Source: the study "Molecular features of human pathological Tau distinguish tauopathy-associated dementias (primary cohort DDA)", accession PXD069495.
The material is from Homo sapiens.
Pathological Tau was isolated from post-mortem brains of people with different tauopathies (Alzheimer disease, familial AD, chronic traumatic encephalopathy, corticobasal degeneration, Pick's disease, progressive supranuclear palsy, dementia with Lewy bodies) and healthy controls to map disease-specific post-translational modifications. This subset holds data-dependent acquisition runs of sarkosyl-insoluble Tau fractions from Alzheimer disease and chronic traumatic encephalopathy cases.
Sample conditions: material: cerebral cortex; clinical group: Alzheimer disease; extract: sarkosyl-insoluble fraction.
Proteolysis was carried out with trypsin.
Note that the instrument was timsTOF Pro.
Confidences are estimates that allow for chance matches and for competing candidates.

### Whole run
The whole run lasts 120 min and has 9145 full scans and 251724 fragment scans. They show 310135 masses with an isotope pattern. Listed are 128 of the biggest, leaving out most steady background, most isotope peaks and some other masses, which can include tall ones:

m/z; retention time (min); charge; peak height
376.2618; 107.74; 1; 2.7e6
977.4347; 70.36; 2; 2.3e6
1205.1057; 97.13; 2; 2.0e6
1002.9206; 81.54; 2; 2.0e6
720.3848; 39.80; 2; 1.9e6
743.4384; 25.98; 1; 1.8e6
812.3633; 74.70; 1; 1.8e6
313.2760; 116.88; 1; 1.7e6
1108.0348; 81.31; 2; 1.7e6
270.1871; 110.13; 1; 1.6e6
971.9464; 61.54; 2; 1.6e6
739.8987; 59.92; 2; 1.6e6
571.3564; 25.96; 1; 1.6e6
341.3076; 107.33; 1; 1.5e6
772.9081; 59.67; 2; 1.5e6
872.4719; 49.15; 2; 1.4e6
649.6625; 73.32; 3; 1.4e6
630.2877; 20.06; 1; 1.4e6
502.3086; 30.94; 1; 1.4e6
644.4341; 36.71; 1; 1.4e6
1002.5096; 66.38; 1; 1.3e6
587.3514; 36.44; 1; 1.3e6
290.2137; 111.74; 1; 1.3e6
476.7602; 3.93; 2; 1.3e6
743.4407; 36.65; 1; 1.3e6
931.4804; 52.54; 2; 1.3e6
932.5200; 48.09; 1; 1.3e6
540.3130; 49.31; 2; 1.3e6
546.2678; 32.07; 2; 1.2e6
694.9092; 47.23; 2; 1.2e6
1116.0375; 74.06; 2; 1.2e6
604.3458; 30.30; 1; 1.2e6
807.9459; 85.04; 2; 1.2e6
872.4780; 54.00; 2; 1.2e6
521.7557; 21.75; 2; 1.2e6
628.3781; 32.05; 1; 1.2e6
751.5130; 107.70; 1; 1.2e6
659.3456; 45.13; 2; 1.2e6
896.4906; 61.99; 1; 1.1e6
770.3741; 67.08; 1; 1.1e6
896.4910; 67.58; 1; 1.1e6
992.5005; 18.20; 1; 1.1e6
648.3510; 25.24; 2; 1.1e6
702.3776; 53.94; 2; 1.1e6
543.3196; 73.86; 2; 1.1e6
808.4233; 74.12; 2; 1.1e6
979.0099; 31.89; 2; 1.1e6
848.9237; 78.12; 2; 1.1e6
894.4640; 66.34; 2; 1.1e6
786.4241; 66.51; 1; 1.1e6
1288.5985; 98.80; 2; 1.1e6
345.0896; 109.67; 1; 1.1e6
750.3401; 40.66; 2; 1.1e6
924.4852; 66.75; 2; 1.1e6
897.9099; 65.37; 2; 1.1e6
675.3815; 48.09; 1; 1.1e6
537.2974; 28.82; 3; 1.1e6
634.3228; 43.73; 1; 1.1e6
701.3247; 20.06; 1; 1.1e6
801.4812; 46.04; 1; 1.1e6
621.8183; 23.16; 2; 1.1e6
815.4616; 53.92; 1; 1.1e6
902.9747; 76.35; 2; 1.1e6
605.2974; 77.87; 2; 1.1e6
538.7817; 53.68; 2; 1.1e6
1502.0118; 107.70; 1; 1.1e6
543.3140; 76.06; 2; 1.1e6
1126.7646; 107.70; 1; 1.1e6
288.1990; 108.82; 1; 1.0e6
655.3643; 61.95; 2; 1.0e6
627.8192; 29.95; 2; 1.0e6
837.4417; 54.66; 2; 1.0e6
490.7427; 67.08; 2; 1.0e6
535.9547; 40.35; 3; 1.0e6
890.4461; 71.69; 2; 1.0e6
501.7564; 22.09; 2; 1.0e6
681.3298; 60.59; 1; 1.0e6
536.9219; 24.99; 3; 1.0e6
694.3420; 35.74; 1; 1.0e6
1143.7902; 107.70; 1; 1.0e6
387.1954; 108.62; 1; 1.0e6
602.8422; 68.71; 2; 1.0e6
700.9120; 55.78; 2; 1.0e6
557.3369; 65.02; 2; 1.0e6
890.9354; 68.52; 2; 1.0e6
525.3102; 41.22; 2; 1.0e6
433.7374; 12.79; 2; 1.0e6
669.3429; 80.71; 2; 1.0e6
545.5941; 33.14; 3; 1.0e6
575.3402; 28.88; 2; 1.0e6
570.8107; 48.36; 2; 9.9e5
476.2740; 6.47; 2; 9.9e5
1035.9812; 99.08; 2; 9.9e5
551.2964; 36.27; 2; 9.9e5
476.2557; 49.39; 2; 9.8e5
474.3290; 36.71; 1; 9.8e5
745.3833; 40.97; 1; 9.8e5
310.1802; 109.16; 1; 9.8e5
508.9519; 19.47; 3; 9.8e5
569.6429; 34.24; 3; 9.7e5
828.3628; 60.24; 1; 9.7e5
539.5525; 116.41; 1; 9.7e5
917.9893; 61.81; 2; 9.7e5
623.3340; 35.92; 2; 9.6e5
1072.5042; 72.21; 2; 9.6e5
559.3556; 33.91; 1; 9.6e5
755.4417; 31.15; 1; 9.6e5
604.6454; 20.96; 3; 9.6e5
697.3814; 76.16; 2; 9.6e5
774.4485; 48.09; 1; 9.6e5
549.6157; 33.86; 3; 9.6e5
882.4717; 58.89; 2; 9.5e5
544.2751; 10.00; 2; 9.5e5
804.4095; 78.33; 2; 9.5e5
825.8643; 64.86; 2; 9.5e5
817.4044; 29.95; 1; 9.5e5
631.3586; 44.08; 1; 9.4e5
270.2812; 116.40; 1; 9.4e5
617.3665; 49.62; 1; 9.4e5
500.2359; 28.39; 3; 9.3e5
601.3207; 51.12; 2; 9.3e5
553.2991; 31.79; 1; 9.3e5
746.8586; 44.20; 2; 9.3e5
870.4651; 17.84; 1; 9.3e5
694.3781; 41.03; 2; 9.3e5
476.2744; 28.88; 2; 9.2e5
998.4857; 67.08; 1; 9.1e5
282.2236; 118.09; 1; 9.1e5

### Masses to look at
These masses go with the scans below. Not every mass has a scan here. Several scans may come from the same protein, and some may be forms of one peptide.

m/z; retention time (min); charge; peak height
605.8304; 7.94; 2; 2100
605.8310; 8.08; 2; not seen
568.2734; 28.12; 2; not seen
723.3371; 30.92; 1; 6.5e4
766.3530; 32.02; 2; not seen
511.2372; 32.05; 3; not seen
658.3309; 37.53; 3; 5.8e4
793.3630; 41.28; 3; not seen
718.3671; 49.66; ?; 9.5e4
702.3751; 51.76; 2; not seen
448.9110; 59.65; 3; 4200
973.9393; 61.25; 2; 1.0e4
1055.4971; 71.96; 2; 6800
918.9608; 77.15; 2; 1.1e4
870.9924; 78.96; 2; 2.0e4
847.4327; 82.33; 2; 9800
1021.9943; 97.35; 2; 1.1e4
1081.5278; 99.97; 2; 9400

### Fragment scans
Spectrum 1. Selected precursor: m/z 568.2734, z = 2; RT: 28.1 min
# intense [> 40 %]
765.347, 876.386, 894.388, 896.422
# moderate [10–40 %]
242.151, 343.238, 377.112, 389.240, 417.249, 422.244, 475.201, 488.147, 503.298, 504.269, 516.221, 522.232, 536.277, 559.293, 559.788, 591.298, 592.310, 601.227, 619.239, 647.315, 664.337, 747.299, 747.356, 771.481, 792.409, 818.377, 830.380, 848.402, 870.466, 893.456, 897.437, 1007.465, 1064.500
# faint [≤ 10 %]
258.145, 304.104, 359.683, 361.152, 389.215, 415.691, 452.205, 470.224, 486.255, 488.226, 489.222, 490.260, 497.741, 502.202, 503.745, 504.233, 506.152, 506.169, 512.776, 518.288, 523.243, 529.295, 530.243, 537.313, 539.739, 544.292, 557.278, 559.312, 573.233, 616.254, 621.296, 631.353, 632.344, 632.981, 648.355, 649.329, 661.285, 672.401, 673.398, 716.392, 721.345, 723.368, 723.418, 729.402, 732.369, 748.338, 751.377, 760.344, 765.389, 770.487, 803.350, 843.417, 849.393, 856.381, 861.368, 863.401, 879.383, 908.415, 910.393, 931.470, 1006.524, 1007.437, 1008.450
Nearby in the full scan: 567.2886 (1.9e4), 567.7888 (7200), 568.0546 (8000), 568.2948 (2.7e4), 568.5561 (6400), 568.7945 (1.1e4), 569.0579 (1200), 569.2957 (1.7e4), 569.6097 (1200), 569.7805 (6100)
Call: AGLEC[+71.0371]SDIEK
Reliability: 99%
Protein: Kalirin (KALRN, O60229)
Fragment assignments: b3 at 242.151, y2-18 at 258.145, internal C[+71.0371]SD at 377.112, y3 at 389.240, y4-18 at 486.255, y8^2+ at 504.233, y4 at 504.269, internal EC[+71.0371]SD at 506.152, y5 at 591.298, b7 at 747.299, y6 at 765.347, y7-18 at 876.386, y7 at 894.388, y8 at 1007.465, y9 at 1064.500

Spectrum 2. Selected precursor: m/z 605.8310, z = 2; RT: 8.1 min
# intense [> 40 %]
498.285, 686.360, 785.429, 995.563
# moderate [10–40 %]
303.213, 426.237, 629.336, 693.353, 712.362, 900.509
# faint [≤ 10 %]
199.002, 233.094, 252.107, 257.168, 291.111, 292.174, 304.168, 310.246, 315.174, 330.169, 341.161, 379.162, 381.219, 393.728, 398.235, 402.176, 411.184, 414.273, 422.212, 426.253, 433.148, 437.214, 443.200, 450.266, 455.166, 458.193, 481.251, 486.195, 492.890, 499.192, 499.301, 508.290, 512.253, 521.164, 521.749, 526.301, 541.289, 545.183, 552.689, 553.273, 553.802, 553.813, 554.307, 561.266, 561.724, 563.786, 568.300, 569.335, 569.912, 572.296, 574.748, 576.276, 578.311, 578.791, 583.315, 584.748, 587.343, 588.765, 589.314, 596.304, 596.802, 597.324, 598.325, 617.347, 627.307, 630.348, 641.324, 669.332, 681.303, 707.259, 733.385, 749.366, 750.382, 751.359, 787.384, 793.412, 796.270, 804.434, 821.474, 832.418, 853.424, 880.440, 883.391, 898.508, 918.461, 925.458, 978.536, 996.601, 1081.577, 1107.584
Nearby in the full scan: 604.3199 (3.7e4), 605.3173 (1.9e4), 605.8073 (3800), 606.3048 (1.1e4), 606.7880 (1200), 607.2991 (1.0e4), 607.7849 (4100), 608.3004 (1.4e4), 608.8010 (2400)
Call: SQPLVGPNDKR
Reliability: 99%
Protein: Phosphatidylinositol-3-phosphate phosphatase MTMR1 (MTMR1, Q13613)
Fragment assignments: y2 at 303.213, y5^2+ at 315.174, b4 at 426.237, y9^2+ at 498.285, y10-17^2+ at 553.802, prec-17^2+ at 597.324, y5 at 629.336, y6-17 at 669.332, y6 at 686.360, y7 at 785.429, b8 at 793.412, y8 at 898.508, y9-17 at 978.536, y9 at 995.563

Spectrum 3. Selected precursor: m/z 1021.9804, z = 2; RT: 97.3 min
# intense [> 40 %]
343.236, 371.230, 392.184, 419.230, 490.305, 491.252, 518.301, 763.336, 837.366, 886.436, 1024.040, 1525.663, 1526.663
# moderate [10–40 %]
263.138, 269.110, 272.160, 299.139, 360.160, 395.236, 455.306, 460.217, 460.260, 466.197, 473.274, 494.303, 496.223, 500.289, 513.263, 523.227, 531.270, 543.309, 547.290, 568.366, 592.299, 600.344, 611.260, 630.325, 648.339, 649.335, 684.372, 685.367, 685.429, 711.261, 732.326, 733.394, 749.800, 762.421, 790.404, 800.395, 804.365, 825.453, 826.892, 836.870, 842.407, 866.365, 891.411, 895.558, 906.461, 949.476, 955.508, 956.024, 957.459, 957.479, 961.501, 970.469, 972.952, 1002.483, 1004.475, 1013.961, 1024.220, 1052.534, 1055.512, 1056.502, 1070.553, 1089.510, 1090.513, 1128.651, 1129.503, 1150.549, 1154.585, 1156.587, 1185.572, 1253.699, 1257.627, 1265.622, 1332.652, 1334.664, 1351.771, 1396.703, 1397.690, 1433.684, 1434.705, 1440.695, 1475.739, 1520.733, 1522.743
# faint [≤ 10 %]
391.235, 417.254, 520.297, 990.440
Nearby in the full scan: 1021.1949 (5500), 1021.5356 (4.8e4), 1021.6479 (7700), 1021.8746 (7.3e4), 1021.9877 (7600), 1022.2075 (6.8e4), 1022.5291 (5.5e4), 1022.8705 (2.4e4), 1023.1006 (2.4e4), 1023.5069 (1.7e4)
Call: YVEMSTFDIASDAFATFK
Reliability: 90%
Protein: Calcium-binding protein 39 (CAB39, Q9Y376)
Fragment assignments: b2 at 263.138, b3 at 392.184, y3 at 395.236, b4 at 523.227, y6 at 684.372, y8 at 886.436, y9 at 957.459, y10-18 at 1052.534, y10 at 1070.553, y11 at 1185.572, y12 at 1332.652, y13 at 1433.684, y14 at 1520.733

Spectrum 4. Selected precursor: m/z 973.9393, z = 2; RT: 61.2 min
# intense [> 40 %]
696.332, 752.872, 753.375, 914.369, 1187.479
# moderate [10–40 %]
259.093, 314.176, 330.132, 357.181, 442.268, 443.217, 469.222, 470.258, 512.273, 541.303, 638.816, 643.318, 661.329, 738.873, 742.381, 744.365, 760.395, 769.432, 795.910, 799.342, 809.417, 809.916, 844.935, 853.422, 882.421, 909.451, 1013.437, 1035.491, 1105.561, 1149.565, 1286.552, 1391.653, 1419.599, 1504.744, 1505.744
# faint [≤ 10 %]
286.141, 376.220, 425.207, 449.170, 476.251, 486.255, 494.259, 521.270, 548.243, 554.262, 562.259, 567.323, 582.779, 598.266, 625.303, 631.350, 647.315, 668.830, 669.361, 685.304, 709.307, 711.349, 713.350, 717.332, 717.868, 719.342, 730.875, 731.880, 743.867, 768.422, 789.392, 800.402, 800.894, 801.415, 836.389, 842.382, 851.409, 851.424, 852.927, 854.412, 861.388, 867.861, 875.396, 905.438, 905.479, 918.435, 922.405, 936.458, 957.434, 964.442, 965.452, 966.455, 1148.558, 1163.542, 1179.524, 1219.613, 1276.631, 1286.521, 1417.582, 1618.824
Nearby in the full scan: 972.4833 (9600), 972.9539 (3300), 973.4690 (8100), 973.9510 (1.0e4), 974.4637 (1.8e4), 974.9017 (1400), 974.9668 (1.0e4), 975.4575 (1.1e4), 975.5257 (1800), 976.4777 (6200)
Call: VLESTMVC[+71.0371]VDNSEYMR
Reliability: 99%
Protein: 26S proteasome non-ATPase regulatory subunit 4 (PSMD4, P55036)
Fragment assignments: internal ESTM at 449.170, y3 at 469.222, b5-18 at 512.273, y4 at 598.266, b6-18 at 643.318, b6 at 661.329, y5 at 685.304, y11^2+ at 709.307, b7-18 at 742.381, b7 at 760.395, y6 at 799.342, y14^2+ at 867.861, y7 at 914.369, y8 at 1013.437, y9 at 1187.479, y10 at 1286.552, y11 at 1417.582

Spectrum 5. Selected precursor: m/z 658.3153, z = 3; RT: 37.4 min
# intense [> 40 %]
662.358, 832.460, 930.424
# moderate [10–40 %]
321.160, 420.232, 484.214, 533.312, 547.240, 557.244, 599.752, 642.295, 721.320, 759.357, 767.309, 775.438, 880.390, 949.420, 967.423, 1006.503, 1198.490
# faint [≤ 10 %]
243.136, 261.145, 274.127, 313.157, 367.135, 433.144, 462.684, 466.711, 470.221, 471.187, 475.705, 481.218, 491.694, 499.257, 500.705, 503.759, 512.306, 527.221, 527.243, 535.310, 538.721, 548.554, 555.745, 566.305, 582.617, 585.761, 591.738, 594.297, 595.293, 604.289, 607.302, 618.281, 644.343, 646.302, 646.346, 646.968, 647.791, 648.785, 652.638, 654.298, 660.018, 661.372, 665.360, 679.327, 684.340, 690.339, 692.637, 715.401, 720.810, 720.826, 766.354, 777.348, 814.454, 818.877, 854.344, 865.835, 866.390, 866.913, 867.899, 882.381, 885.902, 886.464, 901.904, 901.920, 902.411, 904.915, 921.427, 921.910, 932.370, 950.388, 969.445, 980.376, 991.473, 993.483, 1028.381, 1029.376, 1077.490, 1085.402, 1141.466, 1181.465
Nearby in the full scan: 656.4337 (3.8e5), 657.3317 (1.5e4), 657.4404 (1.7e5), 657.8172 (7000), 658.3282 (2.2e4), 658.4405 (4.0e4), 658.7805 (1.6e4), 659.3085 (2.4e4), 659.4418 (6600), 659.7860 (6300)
Call: IGAQSHGDNSC[+71.0371]GIEIVC[+71.0371]K
Reliability: 99%
Protein: Phosphatidylinositol-3-phosphate phosphatase MTMR1 (MTMR1, Q13613)
Fragment assignments: internal IE at 243.136, y2 at 321.160, y3 at 420.232, b10-17^2+ at 475.705, b10^2+ at 484.214, y8^2+ at 503.759, y4 at 533.312, a6 at 566.305, b6 at 594.297, y10-18^2+ at 595.293, b12^2+ at 599.752, y10^2+ at 604.289, y5-18 at 644.343, prec-17^3+ at 652.638, y5 at 662.358, b14^2+ at 720.810, b8 at 766.354, y6 at 775.438, b15^2+ at 777.348, y7-18 at 814.454, y7 at 832.460, y15^2+ at 866.390, b9 at 880.390, y16^2+ at 901.904, y16^2+ M+1 at 902.411, b17-18^2+ at 904.915, y17-18^2+ at 921.427, y17-17^2+ at 921.910, y17^2+ at 930.424, b10-18 at 949.420, b10-17 at 950.388, b10 at 967.423, y8 at 1006.503, b11 at 1141.466, b12-17 at 1181.465, b12 at 1198.490

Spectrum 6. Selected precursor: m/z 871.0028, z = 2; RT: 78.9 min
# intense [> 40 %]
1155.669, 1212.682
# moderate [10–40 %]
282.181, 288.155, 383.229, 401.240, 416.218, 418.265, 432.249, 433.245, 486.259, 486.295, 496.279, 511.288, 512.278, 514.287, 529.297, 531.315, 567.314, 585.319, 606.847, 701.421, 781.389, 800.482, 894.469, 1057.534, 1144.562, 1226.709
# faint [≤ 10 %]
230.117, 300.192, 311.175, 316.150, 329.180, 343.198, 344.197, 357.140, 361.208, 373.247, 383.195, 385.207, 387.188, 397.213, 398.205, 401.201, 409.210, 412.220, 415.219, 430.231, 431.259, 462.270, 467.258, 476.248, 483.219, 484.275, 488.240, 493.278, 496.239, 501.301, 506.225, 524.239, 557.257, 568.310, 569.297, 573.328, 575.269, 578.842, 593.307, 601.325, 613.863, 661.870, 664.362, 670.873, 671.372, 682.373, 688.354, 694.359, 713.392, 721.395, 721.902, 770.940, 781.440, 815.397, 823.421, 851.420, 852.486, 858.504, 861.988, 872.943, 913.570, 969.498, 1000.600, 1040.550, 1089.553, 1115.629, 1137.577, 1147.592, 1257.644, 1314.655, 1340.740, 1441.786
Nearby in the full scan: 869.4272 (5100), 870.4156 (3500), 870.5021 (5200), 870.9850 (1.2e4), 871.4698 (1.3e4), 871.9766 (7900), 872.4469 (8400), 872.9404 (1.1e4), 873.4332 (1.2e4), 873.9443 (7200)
Call: ISVTQPDSIVGIVAVDK
Reliability: 99%
Protein: CD109 antigen (CD109, Q6YHK3)
Fragment assignments: b3-18 at 282.181, internal SVT at 288.155, b3 at 300.192, internal DSI at 316.150, internal VTQ at 329.180, y3-18 at 343.198, y3 at 361.208, a4 at 373.247, b4-18 at 383.229, internal VAVD at 385.207, b4 at 401.240, y4-17 at 415.219, y4 at 432.249, a5 at 501.301, b5-18 at 511.288, b5-17 at 512.278, y5-17 at 514.287, b5 at 529.297, y5 at 531.315, y12^2+ at 606.847, y13-18^2+ at 661.870, y13^2+ at 670.873, y13^2+ M+1 at 671.372, y7 at 701.421, y14^2+ at 721.395, y14^2+ M+1 at 721.902, y15^2+ at 770.940, y8 at 800.482, prec-18^2+ at 861.988, y9 at 913.570, y10 at 1000.600, b10 at 1040.550, y11 at 1115.629, y12 at 1212.682, y13 at 1340.740, y14 at 1441.786
Further peaks fit a co-eluting peptide: VVDSLAPSITNVLVQGK (2+), giving b4 at 401.201, y4 at 431.259, b6 at 585.319, b7 at 682.373, y8 at 858.504, y11 at 1155.669, y12 at 1226.709

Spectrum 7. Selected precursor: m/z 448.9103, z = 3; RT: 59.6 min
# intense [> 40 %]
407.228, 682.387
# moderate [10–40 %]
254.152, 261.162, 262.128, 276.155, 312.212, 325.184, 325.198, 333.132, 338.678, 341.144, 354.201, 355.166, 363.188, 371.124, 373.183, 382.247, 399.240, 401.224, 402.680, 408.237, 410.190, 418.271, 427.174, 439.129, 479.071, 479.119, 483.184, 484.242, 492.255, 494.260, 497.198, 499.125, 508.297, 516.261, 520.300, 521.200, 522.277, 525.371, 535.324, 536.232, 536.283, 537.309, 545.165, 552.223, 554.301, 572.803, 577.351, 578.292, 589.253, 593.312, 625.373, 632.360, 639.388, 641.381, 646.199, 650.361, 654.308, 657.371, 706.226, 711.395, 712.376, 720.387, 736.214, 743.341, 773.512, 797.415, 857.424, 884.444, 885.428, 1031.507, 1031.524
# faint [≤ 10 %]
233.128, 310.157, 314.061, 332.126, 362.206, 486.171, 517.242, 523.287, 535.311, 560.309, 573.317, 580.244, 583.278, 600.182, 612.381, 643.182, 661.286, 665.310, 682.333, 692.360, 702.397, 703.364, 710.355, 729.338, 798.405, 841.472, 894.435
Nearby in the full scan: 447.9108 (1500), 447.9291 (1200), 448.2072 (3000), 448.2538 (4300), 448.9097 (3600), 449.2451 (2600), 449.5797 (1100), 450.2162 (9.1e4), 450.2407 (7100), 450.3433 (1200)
Call: VTLFSDFKPYK
Reliability: 99%
Protein: CD109 antigen (CD109, Q6YHK3)
Fragment assignments: internal TLF at 362.206, y3 at 407.228, internal FSDF at 497.198, y8^2+ at 516.261, y4 at 535.324, internal FKPY at 536.283, y9^2+ at 572.803, y5 at 682.387, y6 at 797.415, y7 at 884.444, y8 at 1031.524

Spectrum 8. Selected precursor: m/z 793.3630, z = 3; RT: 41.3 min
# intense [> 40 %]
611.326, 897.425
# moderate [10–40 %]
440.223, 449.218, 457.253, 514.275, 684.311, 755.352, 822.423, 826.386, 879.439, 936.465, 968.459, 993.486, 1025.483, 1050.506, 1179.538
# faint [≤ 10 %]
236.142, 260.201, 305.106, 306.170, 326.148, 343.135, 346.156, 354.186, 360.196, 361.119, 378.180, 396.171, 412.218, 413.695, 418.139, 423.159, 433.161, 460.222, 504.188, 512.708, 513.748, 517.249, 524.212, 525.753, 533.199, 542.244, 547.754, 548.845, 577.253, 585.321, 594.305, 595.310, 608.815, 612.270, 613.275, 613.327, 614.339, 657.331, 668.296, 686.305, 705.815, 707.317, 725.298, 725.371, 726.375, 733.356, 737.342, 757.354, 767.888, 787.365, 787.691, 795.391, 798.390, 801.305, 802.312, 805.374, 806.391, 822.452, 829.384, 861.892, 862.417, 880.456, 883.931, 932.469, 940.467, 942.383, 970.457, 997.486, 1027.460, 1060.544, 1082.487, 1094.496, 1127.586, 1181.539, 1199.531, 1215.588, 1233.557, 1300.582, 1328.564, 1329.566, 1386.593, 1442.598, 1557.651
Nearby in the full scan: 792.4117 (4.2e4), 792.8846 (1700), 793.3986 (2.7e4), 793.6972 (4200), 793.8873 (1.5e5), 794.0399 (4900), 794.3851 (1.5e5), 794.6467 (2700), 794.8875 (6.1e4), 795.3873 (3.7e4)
Call: [+42.0106]-MDRPAAAAAAGC[+71.0371]EGGGGPNPGPAGGR
Reliability: 99%
Protein: Phosphatidylinositol-3-phosphate phosphatase MTMR1 (MTMR1, Q13613)
Fragment assignments: y7^2+ at 306.170, internal GGPN at 326.148, y4 at 360.196, internal GC[+71.0371]E at 361.119, b7^2+ at 378.180, b8^2+ at 413.695, internal GC[+71.0371]EG at 418.139, y10^2+ at 440.223, b9^2+ at 449.218, y5 at 457.253, y11-17^2+ at 460.222, y6 at 514.275, y13-17^2+ at 517.249, y13^2+ at 525.753, b4 at 542.244, y7-17 at 594.305, y7 at 611.326, b5 at 613.275, y15-18^2+ at 668.296, b6 at 684.311, y16^2+ at 705.815, y8 at 725.371, b7-18 at 737.342, b7 at 755.352, prec-18^3+ at 787.365, prec-17^3+ at 787.691, a8 at 798.390, y9 at 822.423, b8 at 826.386, y10-17 at 862.417, y10 at 879.439, b9 at 897.425, y11 at 936.465, a10 at 940.467, b10 at 968.459, y12 at 993.486, a11 at 997.486, b11 at 1025.483, y13 at 1050.506, y25-17^2+ at 1094.496, y14 at 1179.538, b12-18 at 1181.539, b12 at 1199.531, a13 at 1300.582, b13 at 1328.564, b13 M+1 at 1329.566, b15 at 1442.598

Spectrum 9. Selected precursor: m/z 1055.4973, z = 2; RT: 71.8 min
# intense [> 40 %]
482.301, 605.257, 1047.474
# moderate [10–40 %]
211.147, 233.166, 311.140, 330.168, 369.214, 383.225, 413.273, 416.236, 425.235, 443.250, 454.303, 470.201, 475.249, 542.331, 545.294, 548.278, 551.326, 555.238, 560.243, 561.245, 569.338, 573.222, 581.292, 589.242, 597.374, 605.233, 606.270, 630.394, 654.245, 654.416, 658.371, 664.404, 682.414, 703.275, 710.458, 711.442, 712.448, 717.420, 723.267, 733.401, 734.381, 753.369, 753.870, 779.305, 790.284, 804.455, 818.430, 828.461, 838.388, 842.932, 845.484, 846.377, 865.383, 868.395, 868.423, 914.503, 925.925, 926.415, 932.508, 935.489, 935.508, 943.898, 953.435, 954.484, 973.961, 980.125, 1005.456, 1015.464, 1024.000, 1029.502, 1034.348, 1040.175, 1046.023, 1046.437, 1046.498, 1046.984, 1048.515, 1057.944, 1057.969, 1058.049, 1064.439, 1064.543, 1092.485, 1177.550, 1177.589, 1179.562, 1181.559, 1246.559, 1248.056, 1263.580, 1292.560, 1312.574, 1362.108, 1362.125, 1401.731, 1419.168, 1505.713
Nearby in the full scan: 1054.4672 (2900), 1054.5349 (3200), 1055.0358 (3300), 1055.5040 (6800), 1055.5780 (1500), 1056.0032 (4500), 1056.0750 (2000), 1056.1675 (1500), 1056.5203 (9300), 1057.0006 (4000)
Call: IFDNDPTQDEMSSSLLAAR
Reliability: 90%
Protein: Kalirin (KALRN, O60229)
Fragment assignments: a2 at 233.166, y11-18^2+ at 581.292, b5 at 605.257, y6 at 630.394, y7 at 717.420, y14^2+ at 753.369, y14^2+ M+1 at 753.870, y8 at 804.455, y9 at 935.489, b9 at 1046.437, prec-18^2+ at 1046.498, prec-17^2+ at 1046.984, y10 at 1064.543, y11 at 1179.562, y14 at 1505.713
Further peaks fit a co-eluting peptide: LPTAVSLYSPTDEQSIMQK (2+), giving b4 at 383.225, b7 at 682.414, y6 at 734.381, b9 at 932.508, y11 at 1263.580

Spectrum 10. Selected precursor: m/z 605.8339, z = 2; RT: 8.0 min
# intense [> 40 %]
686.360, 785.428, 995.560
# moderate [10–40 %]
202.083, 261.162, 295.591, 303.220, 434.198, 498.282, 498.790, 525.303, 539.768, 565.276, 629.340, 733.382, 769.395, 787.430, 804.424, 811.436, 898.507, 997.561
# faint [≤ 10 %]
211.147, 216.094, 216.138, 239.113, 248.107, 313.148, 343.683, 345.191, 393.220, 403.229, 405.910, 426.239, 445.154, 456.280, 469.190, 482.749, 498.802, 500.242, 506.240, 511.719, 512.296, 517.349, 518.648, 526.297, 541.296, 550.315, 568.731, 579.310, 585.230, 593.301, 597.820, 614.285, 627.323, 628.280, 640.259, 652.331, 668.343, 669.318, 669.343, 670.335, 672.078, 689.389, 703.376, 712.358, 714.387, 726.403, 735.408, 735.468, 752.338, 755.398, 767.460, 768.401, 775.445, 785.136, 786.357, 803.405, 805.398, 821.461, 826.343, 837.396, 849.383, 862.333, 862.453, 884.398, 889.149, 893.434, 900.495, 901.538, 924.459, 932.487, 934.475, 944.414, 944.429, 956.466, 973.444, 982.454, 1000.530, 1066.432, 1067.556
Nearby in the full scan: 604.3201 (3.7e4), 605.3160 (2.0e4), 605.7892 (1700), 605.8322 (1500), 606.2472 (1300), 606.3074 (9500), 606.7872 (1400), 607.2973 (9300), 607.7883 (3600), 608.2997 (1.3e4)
Same precursor as scan 2 and at about the same time. Recurring here: scan 2's b4, y2, y5, y6, y7, y8, y9 and y9^2+.
Call: SQPLVGPNDKR
Reliability: 99%
Protein: Phosphatidylinositol-3-phosphate phosphatase MTMR1 (MTMR1, Q13613)
Fragment assignments: b2 at 216.094, y2 at 303.220, b3 at 313.148, y6^2+ at 343.683, y7^2+ at 393.220, b4 at 426.239, y9^2+ at 498.282, b5 at 525.303, y5 at 629.340, y6-18 at 668.343, y6-17 at 669.343, y6 at 686.360, y7-17 at 768.401, y7 at 785.428, y8 at 898.507, y9 at 995.560

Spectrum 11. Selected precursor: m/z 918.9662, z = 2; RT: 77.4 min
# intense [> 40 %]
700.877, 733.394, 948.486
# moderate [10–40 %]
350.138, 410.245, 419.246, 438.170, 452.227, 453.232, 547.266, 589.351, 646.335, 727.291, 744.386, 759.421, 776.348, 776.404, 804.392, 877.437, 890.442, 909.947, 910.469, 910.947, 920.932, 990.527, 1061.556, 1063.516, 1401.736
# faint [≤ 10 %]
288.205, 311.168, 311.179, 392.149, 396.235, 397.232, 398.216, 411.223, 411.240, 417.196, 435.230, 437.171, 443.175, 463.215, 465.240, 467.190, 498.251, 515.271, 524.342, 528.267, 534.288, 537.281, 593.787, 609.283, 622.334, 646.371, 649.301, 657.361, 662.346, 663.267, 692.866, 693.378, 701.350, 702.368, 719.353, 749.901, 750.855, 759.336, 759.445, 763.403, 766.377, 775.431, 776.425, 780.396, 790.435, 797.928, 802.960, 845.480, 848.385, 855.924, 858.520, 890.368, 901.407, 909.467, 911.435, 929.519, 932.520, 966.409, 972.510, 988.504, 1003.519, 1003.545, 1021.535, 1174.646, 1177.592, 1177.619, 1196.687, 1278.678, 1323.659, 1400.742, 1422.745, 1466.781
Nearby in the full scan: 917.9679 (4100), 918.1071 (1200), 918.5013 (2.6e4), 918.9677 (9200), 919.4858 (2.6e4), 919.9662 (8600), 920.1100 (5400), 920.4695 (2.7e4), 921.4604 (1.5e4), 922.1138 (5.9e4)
Call: GYESPEIALNC[+71.0371]GIMLR
Reliability: 90%
Protein: Calcium-binding protein 39 (CAB39, Q9Y376)
Fragment assignments: y2 at 288.205, b3 at 350.138, internal PEIA at 411.223, y3 at 419.246, b4 at 437.171, y5 at 589.351, b6 at 663.267, y12^2+ at 700.877, y13^2+ at 744.386, y6 at 763.403, b7 at 776.348, y7 at 877.437, y15^2+ at 890.442, prec-18^2+ at 909.947, y8 at 990.527, y9 at 1061.556, y10 at 1174.646, y12 at 1400.742
Further peaks fit a co-eluting peptide: LQC[+71.0371]VFLDPASAGIGYGR (2+), giving y4 at 452.227, y6 at 622.334, y11 at 1063.516, y14 at 1422.745

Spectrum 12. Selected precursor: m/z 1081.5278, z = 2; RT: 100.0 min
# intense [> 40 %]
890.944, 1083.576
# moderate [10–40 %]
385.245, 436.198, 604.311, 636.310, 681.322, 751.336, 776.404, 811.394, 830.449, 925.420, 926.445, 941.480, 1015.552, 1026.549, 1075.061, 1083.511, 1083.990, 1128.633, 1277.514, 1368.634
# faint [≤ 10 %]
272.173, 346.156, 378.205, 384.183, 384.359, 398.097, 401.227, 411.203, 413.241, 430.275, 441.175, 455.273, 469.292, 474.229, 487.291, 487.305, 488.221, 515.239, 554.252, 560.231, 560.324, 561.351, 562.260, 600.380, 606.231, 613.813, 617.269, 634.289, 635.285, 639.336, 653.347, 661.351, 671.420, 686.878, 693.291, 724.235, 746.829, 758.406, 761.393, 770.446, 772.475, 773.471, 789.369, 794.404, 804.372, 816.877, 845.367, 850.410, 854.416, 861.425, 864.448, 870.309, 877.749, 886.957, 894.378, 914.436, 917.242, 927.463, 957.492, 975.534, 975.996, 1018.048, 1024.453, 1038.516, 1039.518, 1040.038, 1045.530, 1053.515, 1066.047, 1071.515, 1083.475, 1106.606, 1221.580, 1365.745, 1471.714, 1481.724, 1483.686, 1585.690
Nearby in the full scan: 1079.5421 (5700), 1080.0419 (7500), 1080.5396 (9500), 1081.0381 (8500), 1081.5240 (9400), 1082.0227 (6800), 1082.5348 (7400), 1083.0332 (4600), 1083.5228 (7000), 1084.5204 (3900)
Call: FYAPTTIFIDEIDSIC[+71.0371]SR
Reliability: 90%
Protein: Katanin p60 ATPase-containing subunit A-like 1 (KATNAL1, Q9BW62)
Fragment assignments: internal PTTI at 413.241, y3 at 436.198, b5-18 at 562.260, y5 at 636.310, b6 at 681.322, y6 at 751.336, b7-18 at 776.404, b7 at 794.404, y15^2+ at 890.944, y16^2+ at 926.445, b8 at 941.480, y10 at 1221.580, y11 at 1368.634, y12 at 1481.724

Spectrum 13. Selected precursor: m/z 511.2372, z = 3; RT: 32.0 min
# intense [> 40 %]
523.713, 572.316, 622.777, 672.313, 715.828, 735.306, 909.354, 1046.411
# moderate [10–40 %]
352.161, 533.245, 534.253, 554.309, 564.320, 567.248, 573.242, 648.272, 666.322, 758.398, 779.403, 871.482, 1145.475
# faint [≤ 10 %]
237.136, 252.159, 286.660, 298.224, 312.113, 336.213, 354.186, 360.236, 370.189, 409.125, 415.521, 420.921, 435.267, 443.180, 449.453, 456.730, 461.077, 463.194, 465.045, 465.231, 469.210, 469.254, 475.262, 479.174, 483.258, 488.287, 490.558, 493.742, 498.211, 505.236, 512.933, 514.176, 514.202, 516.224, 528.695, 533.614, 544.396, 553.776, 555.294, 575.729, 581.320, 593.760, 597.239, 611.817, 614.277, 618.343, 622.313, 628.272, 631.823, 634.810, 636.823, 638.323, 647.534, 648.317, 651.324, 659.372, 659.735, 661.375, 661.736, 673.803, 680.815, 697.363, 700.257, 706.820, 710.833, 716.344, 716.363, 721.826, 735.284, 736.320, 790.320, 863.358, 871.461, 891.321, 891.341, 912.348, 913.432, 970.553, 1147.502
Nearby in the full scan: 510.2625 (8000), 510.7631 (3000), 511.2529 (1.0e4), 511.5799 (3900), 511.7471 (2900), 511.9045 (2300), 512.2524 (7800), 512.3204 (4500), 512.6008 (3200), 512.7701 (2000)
Call: TSVVVHC[+71.0371]SDGWDR
Reliability: 99%
Protein: Phosphatidylinositol-3-phosphate phosphatase MTMR1 (MTMR1, Q13613) (or a close relative)
Fragment assignments: internal VH at 237.136, internal HC[+71.0371] at 312.113, y10^3+ at 415.521, internal VHC[+71.0371]S at 498.211, prec-18^3+ at 505.236, y4-17 at 516.224, y8^2+ at 523.713, y4 at 533.245, y9^2+ at 573.242, y10^2+ at 622.777, y5 at 648.272, y11^2+ at 672.313, y12-18^2+ at 706.820, y12^2+ at 715.828, y6 at 735.306, y7-18 at 891.341, y7 at 909.354, y8 at 1046.411, y9 at 1145.475

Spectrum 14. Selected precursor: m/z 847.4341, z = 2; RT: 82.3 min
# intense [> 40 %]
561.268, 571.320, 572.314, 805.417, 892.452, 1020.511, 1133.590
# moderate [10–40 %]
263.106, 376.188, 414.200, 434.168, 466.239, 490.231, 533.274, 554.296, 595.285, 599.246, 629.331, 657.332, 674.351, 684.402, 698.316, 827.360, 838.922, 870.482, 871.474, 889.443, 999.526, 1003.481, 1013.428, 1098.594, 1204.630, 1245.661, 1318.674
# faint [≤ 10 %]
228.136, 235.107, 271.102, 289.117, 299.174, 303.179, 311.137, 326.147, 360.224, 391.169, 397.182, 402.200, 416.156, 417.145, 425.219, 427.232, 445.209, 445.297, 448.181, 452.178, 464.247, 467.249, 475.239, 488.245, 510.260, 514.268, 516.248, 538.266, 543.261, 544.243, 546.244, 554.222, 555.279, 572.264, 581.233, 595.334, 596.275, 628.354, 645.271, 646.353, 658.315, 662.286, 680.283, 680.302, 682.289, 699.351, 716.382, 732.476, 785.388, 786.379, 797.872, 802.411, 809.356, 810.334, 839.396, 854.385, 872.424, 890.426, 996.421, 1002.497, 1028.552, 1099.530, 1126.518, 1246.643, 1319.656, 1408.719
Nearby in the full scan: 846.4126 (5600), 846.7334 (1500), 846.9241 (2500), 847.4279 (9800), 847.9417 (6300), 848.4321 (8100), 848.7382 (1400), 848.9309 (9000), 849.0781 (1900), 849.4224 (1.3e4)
Call: DFLNALQSPIEYQR
Reliability: 99%
Protein: Kalirin (KALRN, O60229) (or a close relative)
Fragment assignments: internal LN at 228.136, a2 at 235.107, b2 at 263.106, internal LNA at 299.174, y2 at 303.179, b3 at 376.188, internal NALQ at 427.232, y3 at 466.239, b4 at 490.231, a5 at 533.274, b5-18 at 543.261, b5-17 at 544.243, b5 at 561.268, y4 at 595.285, a6 at 646.353, b6-17 at 657.332, b6 at 674.351, y12^2+ at 716.382, b7-17 at 785.388, b7 at 802.411, y6 at 805.417, prec-17^2+ at 838.922, b8-17 at 872.424, b8 at 889.443, y7 at 892.452, y8-18 at 1002.497, y8-17 at 1003.481, y8 at 1020.511, y9 at 1133.590, y10 at 1204.630, y11 at 1318.674

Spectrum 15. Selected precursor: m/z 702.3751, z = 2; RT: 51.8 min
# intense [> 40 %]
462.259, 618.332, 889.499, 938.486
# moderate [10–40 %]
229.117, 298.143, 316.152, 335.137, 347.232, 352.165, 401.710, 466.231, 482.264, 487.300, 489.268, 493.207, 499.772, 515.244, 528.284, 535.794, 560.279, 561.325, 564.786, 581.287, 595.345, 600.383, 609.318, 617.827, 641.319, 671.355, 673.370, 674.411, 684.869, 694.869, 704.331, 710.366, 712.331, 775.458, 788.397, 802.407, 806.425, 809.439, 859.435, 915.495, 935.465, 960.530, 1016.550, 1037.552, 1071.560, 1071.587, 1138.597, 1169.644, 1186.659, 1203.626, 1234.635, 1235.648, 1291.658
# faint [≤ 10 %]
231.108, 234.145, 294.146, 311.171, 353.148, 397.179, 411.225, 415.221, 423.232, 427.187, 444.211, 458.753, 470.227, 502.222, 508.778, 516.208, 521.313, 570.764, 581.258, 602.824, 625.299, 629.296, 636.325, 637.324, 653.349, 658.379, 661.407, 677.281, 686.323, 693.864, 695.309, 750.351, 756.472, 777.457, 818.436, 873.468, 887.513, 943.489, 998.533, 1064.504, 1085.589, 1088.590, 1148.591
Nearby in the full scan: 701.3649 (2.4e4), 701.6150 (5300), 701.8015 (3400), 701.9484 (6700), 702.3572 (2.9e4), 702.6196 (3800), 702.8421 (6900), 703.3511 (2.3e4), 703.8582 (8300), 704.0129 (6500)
Call: LSDQANTLVDLSK
Reliability: 99%
Protein: Small conductance calcium-activated potassium channel protein 3 (KCNN3, Q9UGI6)
Fragment assignments: y2 at 234.145, b3-18 at 298.143, b3 at 316.152, y3 at 347.232, internal VDLS at 415.221, b4-17 at 427.187, b4 at 444.211, y4 at 462.259, b5 at 515.244, y10-18^2+ at 535.794, y5 at 561.325, b6 at 629.296, y12-17^2+ at 637.324, y6 at 674.411, prec-17^2+ at 693.864, b7-18 at 712.331, y7 at 775.458, y8 at 889.499, y9 at 960.530, y10-17 at 1071.560, y10 at 1088.590, y11 at 1203.626

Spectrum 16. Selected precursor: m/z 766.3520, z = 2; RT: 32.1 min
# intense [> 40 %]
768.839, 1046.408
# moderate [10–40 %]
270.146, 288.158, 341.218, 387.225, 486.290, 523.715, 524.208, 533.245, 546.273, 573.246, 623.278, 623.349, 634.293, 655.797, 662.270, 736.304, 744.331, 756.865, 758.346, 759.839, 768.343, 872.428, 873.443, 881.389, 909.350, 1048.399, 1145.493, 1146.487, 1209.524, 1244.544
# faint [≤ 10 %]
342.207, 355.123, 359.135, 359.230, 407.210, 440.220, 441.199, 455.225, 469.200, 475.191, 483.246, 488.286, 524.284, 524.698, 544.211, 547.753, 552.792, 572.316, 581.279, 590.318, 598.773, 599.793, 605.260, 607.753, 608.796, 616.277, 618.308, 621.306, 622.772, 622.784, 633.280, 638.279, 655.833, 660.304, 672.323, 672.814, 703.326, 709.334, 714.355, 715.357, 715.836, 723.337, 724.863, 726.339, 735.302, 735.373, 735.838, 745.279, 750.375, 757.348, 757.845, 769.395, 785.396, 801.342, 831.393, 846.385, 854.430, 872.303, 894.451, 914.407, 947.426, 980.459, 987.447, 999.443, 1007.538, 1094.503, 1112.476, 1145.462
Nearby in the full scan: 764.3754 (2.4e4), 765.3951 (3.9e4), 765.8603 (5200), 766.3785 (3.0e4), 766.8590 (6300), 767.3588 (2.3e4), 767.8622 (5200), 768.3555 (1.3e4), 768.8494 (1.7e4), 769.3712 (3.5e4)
Same neutral mass as scan 13, in a different charge state and at about the same time. Shared peaks include that scan's y7, y8, y8^2+, y9, y9^2+, y10^2+, y11^2+ and y12^2+.
Call: TSVVVHC[+71.0371]SDGWDR
Reliability: 99%
Protein: Phosphatidylinositol-3-phosphate phosphatase MTMR1 (MTMR1, Q13613) (or a close relative)
Fragment assignments: b3-18 at 270.146, b3 at 288.158, internal DGW at 359.135, a4 at 359.230, b4 at 387.225, b5 at 486.290, y8^2+ at 523.715, y4 at 533.245, y9^2+ at 573.246, y10^2+ at 622.772, b6 at 623.349, y11^2+ at 672.323, y12^2+ at 715.836, y6 at 735.302, prec-18^2+ at 757.348, prec-17^2+ at 757.845, prec-17^2+ M+1 at 758.346, y7 at 909.350, b9 at 999.443, y8 at 1046.408, y9 at 1145.493, y10 at 1244.544

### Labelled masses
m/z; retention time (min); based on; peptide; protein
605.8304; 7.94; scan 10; SQPLVGPNDKR; MTMR1
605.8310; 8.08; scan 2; SQPLVGPNDKR; MTMR1
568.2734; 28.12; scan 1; AGLEC[+71.0371]SDIEK; KALRN
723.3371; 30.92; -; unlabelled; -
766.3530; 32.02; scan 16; TSVVVHC[+71.0371]SDGWDR; MTMR1 (or a close relative)
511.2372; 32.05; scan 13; TSVVVHC[+71.0371]SDGWDR; MTMR1 (or a close relative)
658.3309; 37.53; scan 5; IGAQSHGDNSC[+71.0371]GIEIVC[+71.0371]K; MTMR1
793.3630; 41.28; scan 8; [+42.0106]-MDRPAAAAAAGC[+71.0371]EGGGGPNPGPAGGR; MTMR1
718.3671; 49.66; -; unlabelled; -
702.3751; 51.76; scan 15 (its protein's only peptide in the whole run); LSDQANTLVDLSK; KCNN3 (rests on one peptide)
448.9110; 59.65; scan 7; VTLFSDFKPYK; CD109
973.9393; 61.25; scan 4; VLESTMVC[+71.0371]VDNSEYMR; PSMD4
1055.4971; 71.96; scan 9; IFDNDPTQDEMSSSLLAAR; KALRN
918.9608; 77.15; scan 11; GYESPEIALNC[+71.0371]GIMLR; CAB39
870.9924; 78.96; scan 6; ISVTQPDSIVGIVAVDK; CD109
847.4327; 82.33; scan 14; DFLNALQSPIEYQR; KALRN (or a close relative)
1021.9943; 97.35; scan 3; YVEMSTFDIASDAFATFK; CAB39
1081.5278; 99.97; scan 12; FYAPTTIFIDEIDSIC[+71.0371]SR; KATNAL1

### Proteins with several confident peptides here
- Scans 1, 9 and 14: 3 peptides of Kalirin (KALRN, O60229). These scans cover residues 1845-1863, 2080-2089 and 2230-2243 of its 2986 residues. 1 of the peptides could also come from a close relative.
- Scans 2, 5, 8, 10, 13 and 16: 4 peptides of Phosphatidylinositol-3-phosphate phosphatase MTMR1 (MTMR1, Q13613). These scans cover residues 1-26, 160-177, 306-316 and 432-444 of its 665 residues. 1 of the peptides could also come from a close relative.
- Scans 3 and 11: 2 peptides of Calcium-binding protein 39 (CAB39, Q9Y376). These scans cover residues 133-148 and 172-189 of its 341 residues.
- Scans 6 and 7: 2 peptides of CD109 antigen (CD109, Q6YHK3). These scans cover residues 151-161 and 578-594 of its 1445 residues.